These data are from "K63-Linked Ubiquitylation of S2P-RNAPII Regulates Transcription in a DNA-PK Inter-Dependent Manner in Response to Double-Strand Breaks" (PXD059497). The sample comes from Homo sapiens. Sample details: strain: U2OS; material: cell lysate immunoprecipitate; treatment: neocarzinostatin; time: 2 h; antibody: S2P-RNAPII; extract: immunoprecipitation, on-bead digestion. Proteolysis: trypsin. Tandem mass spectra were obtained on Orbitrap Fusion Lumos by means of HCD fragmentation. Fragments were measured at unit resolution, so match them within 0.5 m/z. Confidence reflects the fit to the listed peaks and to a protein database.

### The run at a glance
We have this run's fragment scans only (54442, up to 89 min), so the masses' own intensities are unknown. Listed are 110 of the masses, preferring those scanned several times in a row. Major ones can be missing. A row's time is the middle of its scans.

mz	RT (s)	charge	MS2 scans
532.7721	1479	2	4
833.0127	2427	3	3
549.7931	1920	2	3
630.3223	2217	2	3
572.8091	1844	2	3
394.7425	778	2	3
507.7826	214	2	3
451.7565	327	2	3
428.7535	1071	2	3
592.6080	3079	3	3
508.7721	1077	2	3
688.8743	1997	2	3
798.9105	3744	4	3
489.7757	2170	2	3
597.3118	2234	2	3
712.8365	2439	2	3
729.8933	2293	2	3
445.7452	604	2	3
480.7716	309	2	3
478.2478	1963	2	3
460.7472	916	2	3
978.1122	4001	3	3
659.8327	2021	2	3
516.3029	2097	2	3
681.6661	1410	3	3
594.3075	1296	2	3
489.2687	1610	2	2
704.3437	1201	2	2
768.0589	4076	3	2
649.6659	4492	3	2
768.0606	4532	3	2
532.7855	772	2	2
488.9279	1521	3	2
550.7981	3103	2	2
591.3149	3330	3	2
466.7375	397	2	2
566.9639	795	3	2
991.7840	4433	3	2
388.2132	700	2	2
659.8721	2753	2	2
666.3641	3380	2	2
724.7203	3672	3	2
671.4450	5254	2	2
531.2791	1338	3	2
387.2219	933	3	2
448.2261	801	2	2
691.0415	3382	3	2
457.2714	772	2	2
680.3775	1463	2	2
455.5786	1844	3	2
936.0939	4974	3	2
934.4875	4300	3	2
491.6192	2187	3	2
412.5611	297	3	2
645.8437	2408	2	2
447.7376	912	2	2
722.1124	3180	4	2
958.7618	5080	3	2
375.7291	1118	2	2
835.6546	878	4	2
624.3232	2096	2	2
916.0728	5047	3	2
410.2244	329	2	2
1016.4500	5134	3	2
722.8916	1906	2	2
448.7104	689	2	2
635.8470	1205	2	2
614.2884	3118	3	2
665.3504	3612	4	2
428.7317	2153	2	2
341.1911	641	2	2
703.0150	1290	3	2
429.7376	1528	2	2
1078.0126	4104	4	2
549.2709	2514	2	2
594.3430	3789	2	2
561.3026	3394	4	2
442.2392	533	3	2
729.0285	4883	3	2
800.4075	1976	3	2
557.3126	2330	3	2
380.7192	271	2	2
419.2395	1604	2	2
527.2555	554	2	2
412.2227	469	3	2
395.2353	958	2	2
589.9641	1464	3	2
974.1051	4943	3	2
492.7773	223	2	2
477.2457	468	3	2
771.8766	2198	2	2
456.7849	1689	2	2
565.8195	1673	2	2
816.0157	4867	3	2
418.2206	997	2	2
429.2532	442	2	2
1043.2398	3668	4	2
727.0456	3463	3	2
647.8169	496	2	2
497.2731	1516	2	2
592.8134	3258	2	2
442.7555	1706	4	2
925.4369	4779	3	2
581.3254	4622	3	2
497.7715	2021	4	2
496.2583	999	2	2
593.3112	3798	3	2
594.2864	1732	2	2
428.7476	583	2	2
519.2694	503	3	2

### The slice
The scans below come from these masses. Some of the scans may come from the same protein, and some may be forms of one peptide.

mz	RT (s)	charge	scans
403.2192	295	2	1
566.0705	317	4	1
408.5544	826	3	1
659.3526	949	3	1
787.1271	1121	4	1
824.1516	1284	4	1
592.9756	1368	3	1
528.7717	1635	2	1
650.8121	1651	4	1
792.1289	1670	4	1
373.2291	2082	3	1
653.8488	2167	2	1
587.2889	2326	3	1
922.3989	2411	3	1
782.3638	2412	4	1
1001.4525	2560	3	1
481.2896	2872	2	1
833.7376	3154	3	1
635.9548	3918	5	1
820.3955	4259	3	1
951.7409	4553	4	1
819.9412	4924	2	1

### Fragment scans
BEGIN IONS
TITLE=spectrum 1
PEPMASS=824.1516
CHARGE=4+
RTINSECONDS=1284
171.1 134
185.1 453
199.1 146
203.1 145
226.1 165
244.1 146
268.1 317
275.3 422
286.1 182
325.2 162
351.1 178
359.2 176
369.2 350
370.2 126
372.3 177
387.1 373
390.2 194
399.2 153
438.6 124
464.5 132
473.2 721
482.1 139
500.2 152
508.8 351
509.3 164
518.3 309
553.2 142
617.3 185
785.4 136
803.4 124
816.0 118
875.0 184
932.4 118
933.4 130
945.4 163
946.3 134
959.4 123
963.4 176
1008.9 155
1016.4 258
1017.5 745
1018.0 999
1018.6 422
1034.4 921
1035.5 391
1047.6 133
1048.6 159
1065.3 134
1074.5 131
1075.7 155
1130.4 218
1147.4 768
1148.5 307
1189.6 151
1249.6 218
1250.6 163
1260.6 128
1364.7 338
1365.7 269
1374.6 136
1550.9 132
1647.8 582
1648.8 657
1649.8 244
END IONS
Likeliest peptide: NKDSGSDTASAIIPSTTPSVDSDDESVVKDKK - 99%
Peak labels:
* 1034.4 = b11
* 1147.4 = b12
* 1017.5 = y19++
* 1648.8 = y15 M+1
* 1647.8 = y15
* 275.3 = y2
* 1035.5 = b11 M+1
* 1364.7 = y12
* 518.3 = y4
* 1148.5 = b12 M+1
* 1365.7 = y12 M+1
* 1016.4 = b11-H2O
* 1249.6 = y11
* 1130.4 = y21++ or b12-NH3
* 390.2 = y3
* 617.3 = y5
* 875.0 = y16++
* 963.4 = b10
* 226.1 = b2-NH3
* 1250.6 = y11 M+1
* 945.4 = b10-H2O
* 500.2 = y4-H2O
* 482.1 = b10++
* 785.4 = y7-H2O
* 1065.3 = y20-H2O++
* 1047.6 = y9
* 1550.9 = y14
* 1074.5 = y20++
* 1260.6 = b13
* 438.6 = b9++
* 803.4 = y7
* 932.4 = y8

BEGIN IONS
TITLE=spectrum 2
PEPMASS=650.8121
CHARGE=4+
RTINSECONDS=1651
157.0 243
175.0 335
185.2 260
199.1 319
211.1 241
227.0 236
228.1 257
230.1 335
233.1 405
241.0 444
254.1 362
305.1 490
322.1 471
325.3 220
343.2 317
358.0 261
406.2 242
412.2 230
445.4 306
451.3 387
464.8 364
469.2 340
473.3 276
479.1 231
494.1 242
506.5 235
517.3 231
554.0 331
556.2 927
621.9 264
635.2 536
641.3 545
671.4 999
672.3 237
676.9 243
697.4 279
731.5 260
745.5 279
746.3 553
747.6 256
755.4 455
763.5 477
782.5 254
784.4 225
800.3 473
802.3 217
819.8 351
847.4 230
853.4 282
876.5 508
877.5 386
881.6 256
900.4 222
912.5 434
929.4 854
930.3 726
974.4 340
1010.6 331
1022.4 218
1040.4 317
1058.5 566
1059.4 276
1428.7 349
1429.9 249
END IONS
Likeliest peptide: YPESNRTPVKPSSVEEEDSFFR - 99%
Peak labels:
* 671.4 = y5
* 556.2 = y4
* 929.4 = y7
* 1058.5 = y8
* 635.2 = b11++
* 800.3 = y6
* 322.1 = y2
* 233.1 = a2
* 451.3 = y3-H2O
* 1428.7 = y12
* 469.2 = y3
* 175.0 = y1
* 473.3 = b8++
* 1059.4 = y8 M+1
* 1429.9 = y12 M+1
* 157.0 = y1-H2O
* 672.3 = y5 M+1

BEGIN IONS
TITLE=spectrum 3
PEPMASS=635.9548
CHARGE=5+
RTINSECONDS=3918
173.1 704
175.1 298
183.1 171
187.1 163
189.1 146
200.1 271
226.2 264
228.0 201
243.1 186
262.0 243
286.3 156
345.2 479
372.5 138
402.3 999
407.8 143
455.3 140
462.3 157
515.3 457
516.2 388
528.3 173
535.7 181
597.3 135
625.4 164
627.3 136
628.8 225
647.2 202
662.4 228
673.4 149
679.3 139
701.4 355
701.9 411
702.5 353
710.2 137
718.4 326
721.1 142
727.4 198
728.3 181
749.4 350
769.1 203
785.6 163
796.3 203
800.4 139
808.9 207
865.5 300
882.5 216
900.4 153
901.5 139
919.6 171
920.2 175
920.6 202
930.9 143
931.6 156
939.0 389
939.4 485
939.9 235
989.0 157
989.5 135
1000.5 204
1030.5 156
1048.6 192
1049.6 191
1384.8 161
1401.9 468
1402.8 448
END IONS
Likeliest peptide: TASTDLKQLNQVNFTLPKKEGLSFLGGLR - 99%
Peak labels:
* 402.3 = y4
* 173.1 = b2
* 345.2 = y3
* 1401.9 = y13
* 515.3 = y5
* 1402.8 = y13 M+1
* 939.0 = y17++
* 701.4 = y13++
* 749.4 = y7
* 175.1 = y1
* 662.4 = y6
* 882.5 = y16++
* 808.9 = y15++
* 1000.5 = b18++
* 1048.6 = y10
* 919.6 = y9
* 989.0 = y18++
* 710.2 = b19+++

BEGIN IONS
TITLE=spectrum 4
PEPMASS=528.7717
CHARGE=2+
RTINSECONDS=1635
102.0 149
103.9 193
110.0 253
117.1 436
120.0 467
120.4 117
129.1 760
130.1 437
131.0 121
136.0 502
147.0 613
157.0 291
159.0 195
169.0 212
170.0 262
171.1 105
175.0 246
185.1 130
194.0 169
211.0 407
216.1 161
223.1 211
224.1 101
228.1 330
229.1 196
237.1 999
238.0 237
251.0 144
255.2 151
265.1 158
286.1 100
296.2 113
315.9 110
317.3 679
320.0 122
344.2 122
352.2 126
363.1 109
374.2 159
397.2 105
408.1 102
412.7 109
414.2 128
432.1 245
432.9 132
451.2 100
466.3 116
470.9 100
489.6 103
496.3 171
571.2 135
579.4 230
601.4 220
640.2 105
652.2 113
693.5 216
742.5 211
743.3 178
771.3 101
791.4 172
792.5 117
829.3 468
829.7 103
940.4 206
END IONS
Likeliest peptide: VQSYFDGIK - 99%
Peak labels:
* 129.1 = y1-H2O
* 317.3 = y3
* 147.0 = y1
* 136.0 = immonium Y
* 829.3 = y7
* 120.0 = immonium F
* 211.0 = b2-NH3
* 228.1 = b2
* 432.1 = y4
* 579.4 = y5
* 742.5 = y6
* 940.4 = y8-NH3
* 414.2 = y4-H2O

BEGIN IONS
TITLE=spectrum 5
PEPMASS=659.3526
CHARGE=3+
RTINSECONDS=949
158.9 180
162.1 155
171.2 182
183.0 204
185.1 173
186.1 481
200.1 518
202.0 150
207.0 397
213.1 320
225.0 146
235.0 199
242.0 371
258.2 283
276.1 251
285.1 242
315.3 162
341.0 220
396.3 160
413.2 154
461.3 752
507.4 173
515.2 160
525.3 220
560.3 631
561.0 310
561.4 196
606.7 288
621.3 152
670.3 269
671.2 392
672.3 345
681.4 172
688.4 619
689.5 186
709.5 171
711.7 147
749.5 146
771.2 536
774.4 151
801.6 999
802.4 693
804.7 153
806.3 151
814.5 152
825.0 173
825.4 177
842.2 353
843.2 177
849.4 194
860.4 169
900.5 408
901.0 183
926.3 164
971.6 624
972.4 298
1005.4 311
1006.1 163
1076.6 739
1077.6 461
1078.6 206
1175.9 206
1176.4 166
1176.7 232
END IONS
Likeliest peptide: AKGPGGTSDAYAVIQVGKEK - 99%
Peak labels:
* 801.6 = y7
* 461.3 = y4
* 1076.6 = b12
* 560.3 = y5
* 971.6 = y9
* 688.4 = y6
* 771.2 = b9
* 200.1 = b2
* 1077.6 = b12 M+1
* 900.5 = y8
* 1005.4 = b11
* 972.4 = y9 M+1
* 258.2 = y2-H2O
* 276.1 = y2
* 285.1 = b7++
* 689.5 = y6 M+1
* 860.4 = y17++
* 774.4 = y15-H2O++
* 749.5 = b16-H2O++

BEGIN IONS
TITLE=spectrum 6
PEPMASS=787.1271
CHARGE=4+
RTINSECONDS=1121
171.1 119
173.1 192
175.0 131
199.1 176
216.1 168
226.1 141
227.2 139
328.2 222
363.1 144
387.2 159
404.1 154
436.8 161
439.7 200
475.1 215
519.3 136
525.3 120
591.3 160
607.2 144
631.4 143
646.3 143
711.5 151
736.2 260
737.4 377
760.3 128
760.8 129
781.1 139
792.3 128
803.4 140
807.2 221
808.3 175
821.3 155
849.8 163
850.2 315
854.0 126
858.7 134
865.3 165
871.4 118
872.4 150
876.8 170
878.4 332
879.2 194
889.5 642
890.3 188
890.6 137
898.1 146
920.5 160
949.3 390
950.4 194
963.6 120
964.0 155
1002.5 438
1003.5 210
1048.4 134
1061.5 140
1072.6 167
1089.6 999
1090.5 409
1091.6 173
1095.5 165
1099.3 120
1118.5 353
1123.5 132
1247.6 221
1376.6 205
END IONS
Likeliest peptide: RDDGYEAAASSKTSSGDASSLSIEETNKLR - 99%
Peak labels:
* 1089.6 = y9
* 889.5 = y7
* 1002.5 = y8
* 1090.5 = y9 M+1
* 949.3 = b9
* 878.4 = b8
* 850.2 = b17++
* 736.2 = b6
* 807.2 = b7
* 475.1 = b9++
* 1003.5 = y8 M+1
* 1376.6 = y12
* 439.7 = b8++
* 950.4 = b9 M+1
* 890.3 = y7 M+1
* 1072.6 = b22++
* 387.2 = b3
* 404.1 = b7++
* 872.4 = y7-NH3
* 607.2 = b5
* 631.4 = y5
* 1123.5 = b11
* 175.0 = y1
* 792.3 = b16++
* 760.3 = y6
* 854.0 = y16++
* 963.6 = b20-H2O++
* 1099.3 = y21++
* 871.4 = y7-H2O

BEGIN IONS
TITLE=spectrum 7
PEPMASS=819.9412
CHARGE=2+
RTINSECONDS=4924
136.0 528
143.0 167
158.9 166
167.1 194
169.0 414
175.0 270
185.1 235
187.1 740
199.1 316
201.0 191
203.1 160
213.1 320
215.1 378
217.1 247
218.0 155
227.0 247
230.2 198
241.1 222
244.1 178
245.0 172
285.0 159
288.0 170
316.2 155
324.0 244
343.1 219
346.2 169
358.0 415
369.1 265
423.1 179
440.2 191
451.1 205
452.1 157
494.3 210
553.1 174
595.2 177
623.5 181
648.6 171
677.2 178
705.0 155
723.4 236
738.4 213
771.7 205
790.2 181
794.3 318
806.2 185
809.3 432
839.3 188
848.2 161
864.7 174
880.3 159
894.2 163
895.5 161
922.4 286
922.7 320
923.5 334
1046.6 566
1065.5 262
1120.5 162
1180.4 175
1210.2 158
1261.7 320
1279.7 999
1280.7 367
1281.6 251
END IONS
Likeliest peptide: no peptide assigned

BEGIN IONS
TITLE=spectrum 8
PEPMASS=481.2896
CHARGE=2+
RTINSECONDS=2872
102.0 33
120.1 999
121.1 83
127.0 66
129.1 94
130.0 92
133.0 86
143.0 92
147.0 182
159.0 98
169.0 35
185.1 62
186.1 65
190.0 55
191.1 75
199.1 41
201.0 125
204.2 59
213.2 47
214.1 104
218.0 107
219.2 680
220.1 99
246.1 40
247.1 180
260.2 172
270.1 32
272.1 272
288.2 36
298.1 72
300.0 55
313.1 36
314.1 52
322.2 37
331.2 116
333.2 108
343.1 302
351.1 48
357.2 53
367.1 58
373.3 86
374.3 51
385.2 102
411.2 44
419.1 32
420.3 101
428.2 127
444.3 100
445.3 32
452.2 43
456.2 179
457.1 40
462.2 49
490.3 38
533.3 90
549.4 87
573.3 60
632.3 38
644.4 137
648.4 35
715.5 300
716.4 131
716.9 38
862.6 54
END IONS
Likeliest peptide: VFAAEALLK - 99%
Peak labels:
* 120.1 = immonium F
* 219.2 = a2
* 715.5 = y7
* 147.0 = y1
* 247.1 = b2
* 260.2 = y2
* 644.4 = y6
* 716.4 = y7 M+1
* 444.3 = y4
* 129.1 = y1-H2O
* 373.3 = y3
* 573.3 = y5
* 862.6 = y8
* 445.3 = y4 M+1

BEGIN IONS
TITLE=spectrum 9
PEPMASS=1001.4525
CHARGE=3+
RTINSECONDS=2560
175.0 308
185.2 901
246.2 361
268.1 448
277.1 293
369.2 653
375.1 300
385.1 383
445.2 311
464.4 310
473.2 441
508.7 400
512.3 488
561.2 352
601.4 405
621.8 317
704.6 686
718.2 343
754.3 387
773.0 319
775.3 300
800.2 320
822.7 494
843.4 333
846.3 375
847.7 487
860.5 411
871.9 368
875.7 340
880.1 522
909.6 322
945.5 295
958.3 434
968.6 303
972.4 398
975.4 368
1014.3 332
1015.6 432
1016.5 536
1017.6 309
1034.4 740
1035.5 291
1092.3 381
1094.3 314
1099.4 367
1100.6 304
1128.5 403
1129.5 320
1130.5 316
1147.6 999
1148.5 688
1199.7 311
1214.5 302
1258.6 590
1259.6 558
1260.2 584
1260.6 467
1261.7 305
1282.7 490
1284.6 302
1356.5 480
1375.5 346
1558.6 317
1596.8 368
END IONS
Compared with scan 1, this peptide measures about 291.24 Da lighter. Recurring here: that scan's b11 and b12. Shifted by that mass, divided by the ion's charge: scan 1's y7 to 512.3 (y4 here), y11 to 958.3 (y8 here), y15 to 1356.5 (y12 here), y19++ to 871.9 (y16++ here).
Likeliest peptide: NKDSGSDTASAIIPSTTPSVDSDDES[+79.9663]VVK - 55% or NKDSGSDTASAIIPSTTPSVDS[+79.9663]DDESVVK - 40%
Peak labels, assuming the first:
* 1147.6 = b12
* 1034.4 = b11
* 1148.5 = b12 M+1
* 1258.6 = y12-H3PO4
* 512.3 = y4
* 1356.5 = y12
* 958.3 = y8
* 860.5 = y8-H3PO4
* 871.9 = y16++
* 975.4 = y9-H3PO4
* 1099.4 = y21++
* 246.2 = y2
* 1558.6 = y14
* 445.2 = b4
* 945.5 = b10-H2O
* 1035.5 = b11 M+1

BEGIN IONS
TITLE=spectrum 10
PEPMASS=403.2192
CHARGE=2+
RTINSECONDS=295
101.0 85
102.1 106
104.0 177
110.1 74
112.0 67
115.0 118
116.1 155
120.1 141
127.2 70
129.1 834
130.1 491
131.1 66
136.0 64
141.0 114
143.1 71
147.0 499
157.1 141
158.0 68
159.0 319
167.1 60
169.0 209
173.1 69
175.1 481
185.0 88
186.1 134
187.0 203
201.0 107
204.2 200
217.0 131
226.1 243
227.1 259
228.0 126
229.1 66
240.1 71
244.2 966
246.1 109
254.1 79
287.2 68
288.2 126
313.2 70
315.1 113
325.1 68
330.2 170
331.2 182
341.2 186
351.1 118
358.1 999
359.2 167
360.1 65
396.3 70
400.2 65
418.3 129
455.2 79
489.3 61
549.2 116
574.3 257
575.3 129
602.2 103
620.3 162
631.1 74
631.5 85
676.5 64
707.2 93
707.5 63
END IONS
Likeliest peptide: SRNPFGK - 99%
Peak labels:
* 358.1 = b3
* 244.2 = b2
* 129.1 = y1-H2O
* 147.0 = y1
* 227.1 = b2-NH3
* 226.1 = b2-H2O
* 187.0 = y2-NH3
* 204.2 = y2
* 341.2 = b3-NH3
* 330.2 = a3
* 359.2 = b3 M+1
* 120.1 = immonium F
* 186.1 = y2-H2O
* 351.1 = y3
* 602.2 = b5
* 455.2 = b4

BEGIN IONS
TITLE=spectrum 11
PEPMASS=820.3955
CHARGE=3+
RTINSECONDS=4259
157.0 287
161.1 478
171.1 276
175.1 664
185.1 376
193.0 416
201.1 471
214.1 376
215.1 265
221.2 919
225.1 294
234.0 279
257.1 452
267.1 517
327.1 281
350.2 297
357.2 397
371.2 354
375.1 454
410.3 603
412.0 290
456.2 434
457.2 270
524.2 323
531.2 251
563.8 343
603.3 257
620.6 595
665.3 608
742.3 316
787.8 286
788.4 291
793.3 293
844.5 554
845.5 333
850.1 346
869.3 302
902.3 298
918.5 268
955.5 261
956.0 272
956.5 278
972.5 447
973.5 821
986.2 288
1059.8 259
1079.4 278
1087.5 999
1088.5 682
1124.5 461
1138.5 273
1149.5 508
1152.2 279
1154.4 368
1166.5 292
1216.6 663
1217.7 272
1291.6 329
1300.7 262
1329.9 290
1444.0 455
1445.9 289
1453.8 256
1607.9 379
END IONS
Likeliest peptide: YGEDSGLMYDLKDQGGELLSLR - 99%
Peak labels:
* 1087.5 = y10
* 221.2 = b2
* 1088.5 = y10 M+1
* 175.1 = y1
* 665.3 = y12++
* 844.5 = y8
* 1444.0 = y13
* 375.1 = y3
* 972.5 = y9
* 193.0 = a2
* 845.5 = y8 M+1
* 869.3 = y15++
* 350.2 = b3
* 986.2 = b18++
* 157.0 = y1-H2O
* 955.5 = y9-NH3

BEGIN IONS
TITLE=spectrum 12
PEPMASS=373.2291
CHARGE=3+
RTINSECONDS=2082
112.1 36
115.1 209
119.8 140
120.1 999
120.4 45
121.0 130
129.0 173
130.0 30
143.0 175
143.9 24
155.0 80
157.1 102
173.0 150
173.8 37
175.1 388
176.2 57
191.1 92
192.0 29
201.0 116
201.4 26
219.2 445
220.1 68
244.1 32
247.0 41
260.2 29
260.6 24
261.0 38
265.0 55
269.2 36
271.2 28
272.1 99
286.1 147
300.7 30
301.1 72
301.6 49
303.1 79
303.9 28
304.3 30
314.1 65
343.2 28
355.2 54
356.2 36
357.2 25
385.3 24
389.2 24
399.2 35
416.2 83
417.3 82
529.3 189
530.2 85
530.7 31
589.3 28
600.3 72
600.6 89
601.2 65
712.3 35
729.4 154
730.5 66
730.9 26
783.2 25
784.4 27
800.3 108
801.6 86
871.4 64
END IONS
Compared with scan 8, the neutral mass is about 156.10 Da heavier. Recurring here: scan 8's b2. Shifted by that mass: scan 8's y1 to 303.1 (y2 here), y2 to 416.2 (y3 here), y3 to 529.3 (y4 here), y4 to 600.3 (y5 here), y5 to 729.4 (y6 here).
Likeliest peptide: VFAAEALLKR - 99%
Peak labels:
* 120.1 = immonium F
* 219.2 = a2
* 175.1 = y1
* 529.3 = y4
* 729.4 = y6
* 286.1 = y2-NH3 or b6-H2O++
* 201.0 = y5+++
* 800.3 = y7
* 157.1 = y1-H2O
* 530.2 = y4 M+1
* 416.2 = y3
* 303.1 = y2
* 600.3 = y5
* 730.5 = y6 M+1
* 871.4 = y8
* 247.0 = b2
* 300.7 = y5++
* 589.3 = b6
* 389.2 = b4

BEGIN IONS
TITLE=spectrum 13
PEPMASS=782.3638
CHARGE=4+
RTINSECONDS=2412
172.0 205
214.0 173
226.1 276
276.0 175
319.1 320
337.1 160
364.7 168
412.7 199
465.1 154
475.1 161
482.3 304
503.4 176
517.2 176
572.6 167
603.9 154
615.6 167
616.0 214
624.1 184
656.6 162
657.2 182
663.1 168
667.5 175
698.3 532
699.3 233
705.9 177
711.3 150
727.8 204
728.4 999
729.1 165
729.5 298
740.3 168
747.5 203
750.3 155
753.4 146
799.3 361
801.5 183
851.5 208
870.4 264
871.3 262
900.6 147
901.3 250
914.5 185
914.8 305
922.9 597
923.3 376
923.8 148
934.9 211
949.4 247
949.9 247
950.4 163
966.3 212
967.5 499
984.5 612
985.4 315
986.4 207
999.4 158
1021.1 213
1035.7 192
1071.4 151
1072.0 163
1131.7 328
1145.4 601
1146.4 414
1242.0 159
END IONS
Likeliest peptide: QRGWEEDEDPERKGAIVFNATSEFC[+57.0215]R - 90%
Peak labels:
* 984.5 = y8
* 1145.4 = b9
* 698.3 = y5
* 1146.4 = b9 M+1
* 799.3 = y6
* 1131.7 = y9
* 985.4 = y8 M+1
* 482.3 = y3
* 870.4 = y7
* 901.3 = b7
* 949.4 = b16++
* 699.3 = y5 M+1
* 616.0 = y10++
* 657.2 = b5
* 1072.0 = b18++

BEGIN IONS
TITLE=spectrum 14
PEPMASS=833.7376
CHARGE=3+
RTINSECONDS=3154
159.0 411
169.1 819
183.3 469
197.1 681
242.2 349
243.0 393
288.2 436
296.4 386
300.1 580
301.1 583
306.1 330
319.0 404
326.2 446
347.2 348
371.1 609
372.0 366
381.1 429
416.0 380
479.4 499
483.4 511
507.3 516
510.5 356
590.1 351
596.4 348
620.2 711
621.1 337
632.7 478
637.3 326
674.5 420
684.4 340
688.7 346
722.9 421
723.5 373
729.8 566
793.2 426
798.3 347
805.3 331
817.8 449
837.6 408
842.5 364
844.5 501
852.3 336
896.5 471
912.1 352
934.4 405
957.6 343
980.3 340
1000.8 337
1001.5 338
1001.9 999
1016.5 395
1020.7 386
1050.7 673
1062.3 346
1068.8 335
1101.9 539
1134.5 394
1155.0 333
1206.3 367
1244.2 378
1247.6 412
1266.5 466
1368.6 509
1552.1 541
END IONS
Likeliest peptide: SDPVVSYRETVSEESN[+0.9840]VLC[+57.0215]LSK - 85%
Peak labels:
* 1001.9 = y17++
* 620.2 = y5
* 1050.7 = y9
* 300.1 = b3
* 507.3 = y4
* 1266.5 = y11
* 1134.5 = b10
* 347.2 = y3
* 798.3 = y14++
* 621.1 = y5 M+1

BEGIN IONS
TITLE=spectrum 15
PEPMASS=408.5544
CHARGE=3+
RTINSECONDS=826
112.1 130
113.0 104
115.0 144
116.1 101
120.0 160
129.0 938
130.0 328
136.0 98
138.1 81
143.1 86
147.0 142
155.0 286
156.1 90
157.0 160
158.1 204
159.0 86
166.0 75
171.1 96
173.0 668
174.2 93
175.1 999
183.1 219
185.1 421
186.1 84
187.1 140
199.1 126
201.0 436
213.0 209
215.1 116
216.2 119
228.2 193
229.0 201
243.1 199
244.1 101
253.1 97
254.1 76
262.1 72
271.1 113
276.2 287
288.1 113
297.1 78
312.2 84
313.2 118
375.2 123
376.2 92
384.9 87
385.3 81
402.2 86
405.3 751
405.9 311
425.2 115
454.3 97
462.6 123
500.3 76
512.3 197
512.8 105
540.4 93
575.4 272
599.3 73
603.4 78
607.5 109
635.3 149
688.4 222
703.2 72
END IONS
Likeliest peptide: AEVDLRDLHR - 99%
Peak labels:
* 175.1 = y1
* 405.3 = y6++
* 173.0 = a2
* 201.0 = b2
* 512.3 = y8++
* 425.2 = y3
* 540.4 = y4
* 312.2 = y2

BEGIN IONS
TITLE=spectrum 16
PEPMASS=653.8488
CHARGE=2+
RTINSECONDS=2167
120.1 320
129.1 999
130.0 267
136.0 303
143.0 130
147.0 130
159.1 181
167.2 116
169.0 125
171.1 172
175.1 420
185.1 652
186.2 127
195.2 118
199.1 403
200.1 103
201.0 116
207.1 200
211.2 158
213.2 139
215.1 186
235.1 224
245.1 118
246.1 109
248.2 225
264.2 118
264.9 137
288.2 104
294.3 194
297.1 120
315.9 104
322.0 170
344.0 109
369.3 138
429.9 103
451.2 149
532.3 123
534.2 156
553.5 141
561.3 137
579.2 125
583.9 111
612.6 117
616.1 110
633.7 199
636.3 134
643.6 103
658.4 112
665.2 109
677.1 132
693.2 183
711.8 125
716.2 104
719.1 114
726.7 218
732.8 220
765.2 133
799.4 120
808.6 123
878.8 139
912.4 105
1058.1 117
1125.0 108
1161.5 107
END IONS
Likeliest peptide: unassigned

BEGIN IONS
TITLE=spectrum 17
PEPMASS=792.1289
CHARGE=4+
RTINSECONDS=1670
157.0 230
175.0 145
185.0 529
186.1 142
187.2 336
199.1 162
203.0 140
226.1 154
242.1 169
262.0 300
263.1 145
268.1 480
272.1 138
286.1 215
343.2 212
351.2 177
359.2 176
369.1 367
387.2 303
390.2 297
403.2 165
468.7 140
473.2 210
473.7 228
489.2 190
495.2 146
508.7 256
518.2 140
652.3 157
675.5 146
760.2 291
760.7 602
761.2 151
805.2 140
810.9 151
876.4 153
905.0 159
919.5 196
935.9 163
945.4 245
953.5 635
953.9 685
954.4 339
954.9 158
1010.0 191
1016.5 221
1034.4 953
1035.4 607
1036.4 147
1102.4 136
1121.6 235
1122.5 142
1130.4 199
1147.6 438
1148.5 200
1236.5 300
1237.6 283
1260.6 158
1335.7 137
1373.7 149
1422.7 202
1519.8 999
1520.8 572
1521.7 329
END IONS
Compared with scan 1, this peptide measures about 128.09 Da lighter. Shared peaks include scan 1's b12 and b13. Moved by the same mass: scan 1's y3 to 262.0 (y2 here), y4 to 390.2 (y3 here), y5 to 489.2 (y4 here), y7 to 675.5 (y6 here), y9 to 919.5 (y8 here).
Likeliest peptide: NKDSGSDTASAIIPSTTPSVDSDDESVVKDK - 98%
Peak labels:
* 1519.8 = y14
* 1034.4 = y9 or b11
* 953.9 = y18++
* 760.7 = y14++
* 1520.8 = y14 M+1
* 1147.6 = b12
* 1236.5 = y11
* 262.0 = y2
* 390.2 = y3
* 1237.6 = y11 M+1
* 945.4 = b10-H2O
* 1121.6 = y10
* 1016.5 = y9-H2O or b11-H2O
* 1422.7 = y13
* 1148.5 = b12 M+1
* 1130.4 = b12-NH3
* 919.5 = y8
* 1010.0 = y19++
* 489.2 = y4
* 403.2 = b8++ or y7++
* 905.0 = y17++
* 1260.6 = b13
* 226.1 = b2-NH3
* 876.4 = b9
* 810.9 = y15++
* 675.5 = y6
* 1122.5 = y10 M+1
* 805.2 = b8
* 518.2 = b11++ or y9++
* 1335.7 = y12
* 1102.4 = y21++

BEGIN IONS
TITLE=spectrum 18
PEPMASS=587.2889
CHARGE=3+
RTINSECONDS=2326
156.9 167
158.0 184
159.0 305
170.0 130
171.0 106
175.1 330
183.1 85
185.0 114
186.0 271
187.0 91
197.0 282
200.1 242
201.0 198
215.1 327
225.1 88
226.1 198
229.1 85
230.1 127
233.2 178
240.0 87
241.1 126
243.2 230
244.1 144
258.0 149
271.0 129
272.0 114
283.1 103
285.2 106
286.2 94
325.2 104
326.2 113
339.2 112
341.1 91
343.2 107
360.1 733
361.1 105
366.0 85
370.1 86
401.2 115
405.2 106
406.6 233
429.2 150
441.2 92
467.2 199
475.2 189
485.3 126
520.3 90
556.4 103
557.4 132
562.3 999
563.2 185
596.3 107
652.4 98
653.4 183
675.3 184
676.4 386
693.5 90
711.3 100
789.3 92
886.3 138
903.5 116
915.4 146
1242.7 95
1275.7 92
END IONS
Likeliest peptide: EINKWWNNLSDGQR - 99%
Peak labels:
* 562.3 = y5
* 360.1 = y3
* 175.1 = y1
* 215.1 = a2
* 159.0 = immonium W
* 243.2 = b2 or b4++
* 467.2 = b4-H2O
* 475.2 = y4
* 563.2 = y5 M+1
* 675.3 = y6
* 653.4 = b5-H2O
* 429.2 = b6++
* 886.3 = y8-NH3
* 485.3 = b4
* 903.5 = y8
* 339.2 = b3-H2O
* 343.2 = y3-NH3
* 361.1 = y3 M+1
* 1275.7 = y10
* 789.3 = y7
* 225.1 = b2-H2O

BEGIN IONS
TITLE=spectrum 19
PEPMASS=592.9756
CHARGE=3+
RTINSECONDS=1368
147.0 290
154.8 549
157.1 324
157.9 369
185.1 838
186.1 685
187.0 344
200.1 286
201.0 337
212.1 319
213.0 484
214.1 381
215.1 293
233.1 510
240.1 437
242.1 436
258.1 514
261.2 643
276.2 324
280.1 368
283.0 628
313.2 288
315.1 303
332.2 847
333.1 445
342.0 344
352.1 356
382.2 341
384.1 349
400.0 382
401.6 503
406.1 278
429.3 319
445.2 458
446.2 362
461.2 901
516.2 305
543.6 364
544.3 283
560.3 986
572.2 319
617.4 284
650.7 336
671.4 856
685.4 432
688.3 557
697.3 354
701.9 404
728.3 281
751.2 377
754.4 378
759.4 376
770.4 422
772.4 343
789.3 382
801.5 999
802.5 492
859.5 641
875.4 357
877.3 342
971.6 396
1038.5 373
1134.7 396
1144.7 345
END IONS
Compared with scan 5, this peptide measures about 199.13 Da lighter. Shared peaks include that scan's y2, y4, y5, y6, y7 and y9. Moved by the same mass: scan 5's b9 to 572.2 (b7 here), b12 to 877.3 (b10 here).
Likeliest peptide: GPGGTSDAYAVIQVGKEK - 99%
Peak labels:
* 801.5 = y7
* 560.3 = y5
* 461.2 = y4
* 688.3 = y6
* 802.5 = y7 M+1
* 1134.7 = y10
* 971.6 = y9
* 877.3 = b10
* 276.2 = y2
* 212.1 = b3
* 572.2 = b7
* 147.0 = y1

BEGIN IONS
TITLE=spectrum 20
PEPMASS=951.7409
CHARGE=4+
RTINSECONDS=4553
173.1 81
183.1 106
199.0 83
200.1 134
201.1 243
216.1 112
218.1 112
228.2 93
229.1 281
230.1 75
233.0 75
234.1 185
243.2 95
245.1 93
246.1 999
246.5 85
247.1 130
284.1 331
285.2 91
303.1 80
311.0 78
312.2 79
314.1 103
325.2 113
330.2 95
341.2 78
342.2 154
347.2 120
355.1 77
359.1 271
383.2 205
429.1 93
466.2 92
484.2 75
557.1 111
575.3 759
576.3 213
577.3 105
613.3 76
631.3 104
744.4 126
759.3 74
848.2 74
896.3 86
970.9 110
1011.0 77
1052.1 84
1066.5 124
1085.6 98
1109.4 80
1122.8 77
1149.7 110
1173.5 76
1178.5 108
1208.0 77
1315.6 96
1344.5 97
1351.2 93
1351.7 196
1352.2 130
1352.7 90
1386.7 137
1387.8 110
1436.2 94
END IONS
Likeliest peptide: MNLPGEVTFLPLNKLDVRDTAYPETNDAIPMISK via the M+1 peak - 90%
Peak labels:
* 246.1 = b2
* 575.3 = y5
* 229.1 = b2-NH3
* 359.1 = b3
* 576.3 = y5 M+1
* 234.1 = y2
* 342.2 = b3-NH3
* 347.2 = y3
* 218.1 = a2
* 216.1 = y2-H2O
* 1085.6 = b10-NH3
* 1315.6 = y12
* 330.2 = y3-NH3
* 1351.2 = y24++
* 1109.4 = b30+++
* 341.2 = b3-H2O
* 759.3 = y7

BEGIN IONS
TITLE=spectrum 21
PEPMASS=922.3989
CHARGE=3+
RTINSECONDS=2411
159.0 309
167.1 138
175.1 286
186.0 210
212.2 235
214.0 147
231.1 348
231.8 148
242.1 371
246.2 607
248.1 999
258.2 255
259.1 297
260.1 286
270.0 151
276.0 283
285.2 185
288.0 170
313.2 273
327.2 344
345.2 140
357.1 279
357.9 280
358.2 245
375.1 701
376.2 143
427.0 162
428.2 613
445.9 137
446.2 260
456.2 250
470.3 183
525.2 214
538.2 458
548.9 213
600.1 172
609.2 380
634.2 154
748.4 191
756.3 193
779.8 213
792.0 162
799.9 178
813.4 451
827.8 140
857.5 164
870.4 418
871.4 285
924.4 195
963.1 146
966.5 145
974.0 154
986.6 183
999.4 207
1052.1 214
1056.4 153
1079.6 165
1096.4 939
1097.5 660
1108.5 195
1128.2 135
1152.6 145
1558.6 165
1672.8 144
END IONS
Likeliest peptide: none found

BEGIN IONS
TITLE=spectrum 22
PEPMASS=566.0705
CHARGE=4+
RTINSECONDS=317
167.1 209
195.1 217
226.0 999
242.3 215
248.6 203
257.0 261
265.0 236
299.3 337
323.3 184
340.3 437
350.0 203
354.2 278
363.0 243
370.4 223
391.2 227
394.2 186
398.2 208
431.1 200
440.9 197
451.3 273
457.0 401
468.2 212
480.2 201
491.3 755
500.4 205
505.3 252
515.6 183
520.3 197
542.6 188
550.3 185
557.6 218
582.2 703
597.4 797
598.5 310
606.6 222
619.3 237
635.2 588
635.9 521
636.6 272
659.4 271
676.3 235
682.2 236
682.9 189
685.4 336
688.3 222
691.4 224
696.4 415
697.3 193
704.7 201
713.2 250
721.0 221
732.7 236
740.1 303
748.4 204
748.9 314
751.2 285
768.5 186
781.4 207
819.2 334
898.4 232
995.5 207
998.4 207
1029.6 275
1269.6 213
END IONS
Likeliest peptide: not identified

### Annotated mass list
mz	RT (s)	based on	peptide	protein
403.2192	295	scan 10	SRNPFGK	RAB11FIP1
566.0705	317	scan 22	no label	-
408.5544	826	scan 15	AEVDLRDLHR	RAB11FIP1
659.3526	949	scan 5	AKGPGGTSDAYAVIQVGKEK	RAB11FIP1
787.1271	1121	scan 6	RDDGYEAAASSKTSSGDASSLSIEETNKLR	SART1
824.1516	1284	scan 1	NKDSGSDTASAIIPSTTPSVDSDDESVVKDKK	RAB11FIP1
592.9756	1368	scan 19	GPGGTSDAYAVIQVGKEK	RAB11FIP1
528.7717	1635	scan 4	VQSYFDGIK	PARL
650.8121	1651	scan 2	YPESNRTPVKPSSVEEEDSFFR	AFF4
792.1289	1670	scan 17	NKDSGSDTASAIIPSTTPSVDSDDESVVKDK	RAB11FIP1
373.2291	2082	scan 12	VFAAEALLKR	CBX8
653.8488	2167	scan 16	no label	-
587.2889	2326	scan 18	EINKWWNNLSDGQR	PARL
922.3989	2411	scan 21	no label	-
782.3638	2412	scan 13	QRGWEEDEDPERKGAIVFNATSEFC[+57.0215]R	SART1
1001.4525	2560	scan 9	NKDSGSDTASAIIPSTTPSVDSDDES[+79.9663]VVK (site uncertain)	RAB11FIP1
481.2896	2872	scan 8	VFAAEALLK	CBX8
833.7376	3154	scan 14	SDPVVSYRETVSEESN[+0.9840]VLC[+57.0215]LSK	EEF2
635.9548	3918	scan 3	TASTDLKQLNQVNFTLPKKEGLSFLGGLR	RAB11FIP1
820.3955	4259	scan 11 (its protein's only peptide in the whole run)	YGEDSGLMYDLKDQGGELLSLR	HARS2 (rests on one peptide)
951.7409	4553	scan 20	MNLPGEVTFLPLNKLDVRDTAYPETNDAIPMISK via the M+1 peak	SMC3
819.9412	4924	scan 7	no label	-

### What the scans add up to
- Scans 1, 3, 5, 9, 10, 15, 17 and 19: 8 peptides of Rab11 family-interacting protein 1 (RAB11FIP1, Q6WKZ4). These scans cover residues 32-51, 107-116, 166-172, 181-212 and 278-306 of its 1283 residues.
- Scans 4 and 18: 2 peptides of Presenilin-associated rhomboid-like protein, mitochondrial (PARL, Q9H300). These scans cover residues 128-136 and 154-167 of its 379 residues.
- Scans 6 and 13: 2 peptides of U4/U6.U5 tri-snRNP-associated protein 1 (SART1, O43290). These scans cover residues 98-127 and 536-561 of its 800 residues.
- Scans 8 and 12: 2 peptides of Chromobox protein homolog 8 (CBX8, Q9HC52). These scans cover residues 10-19 of its 389 residues.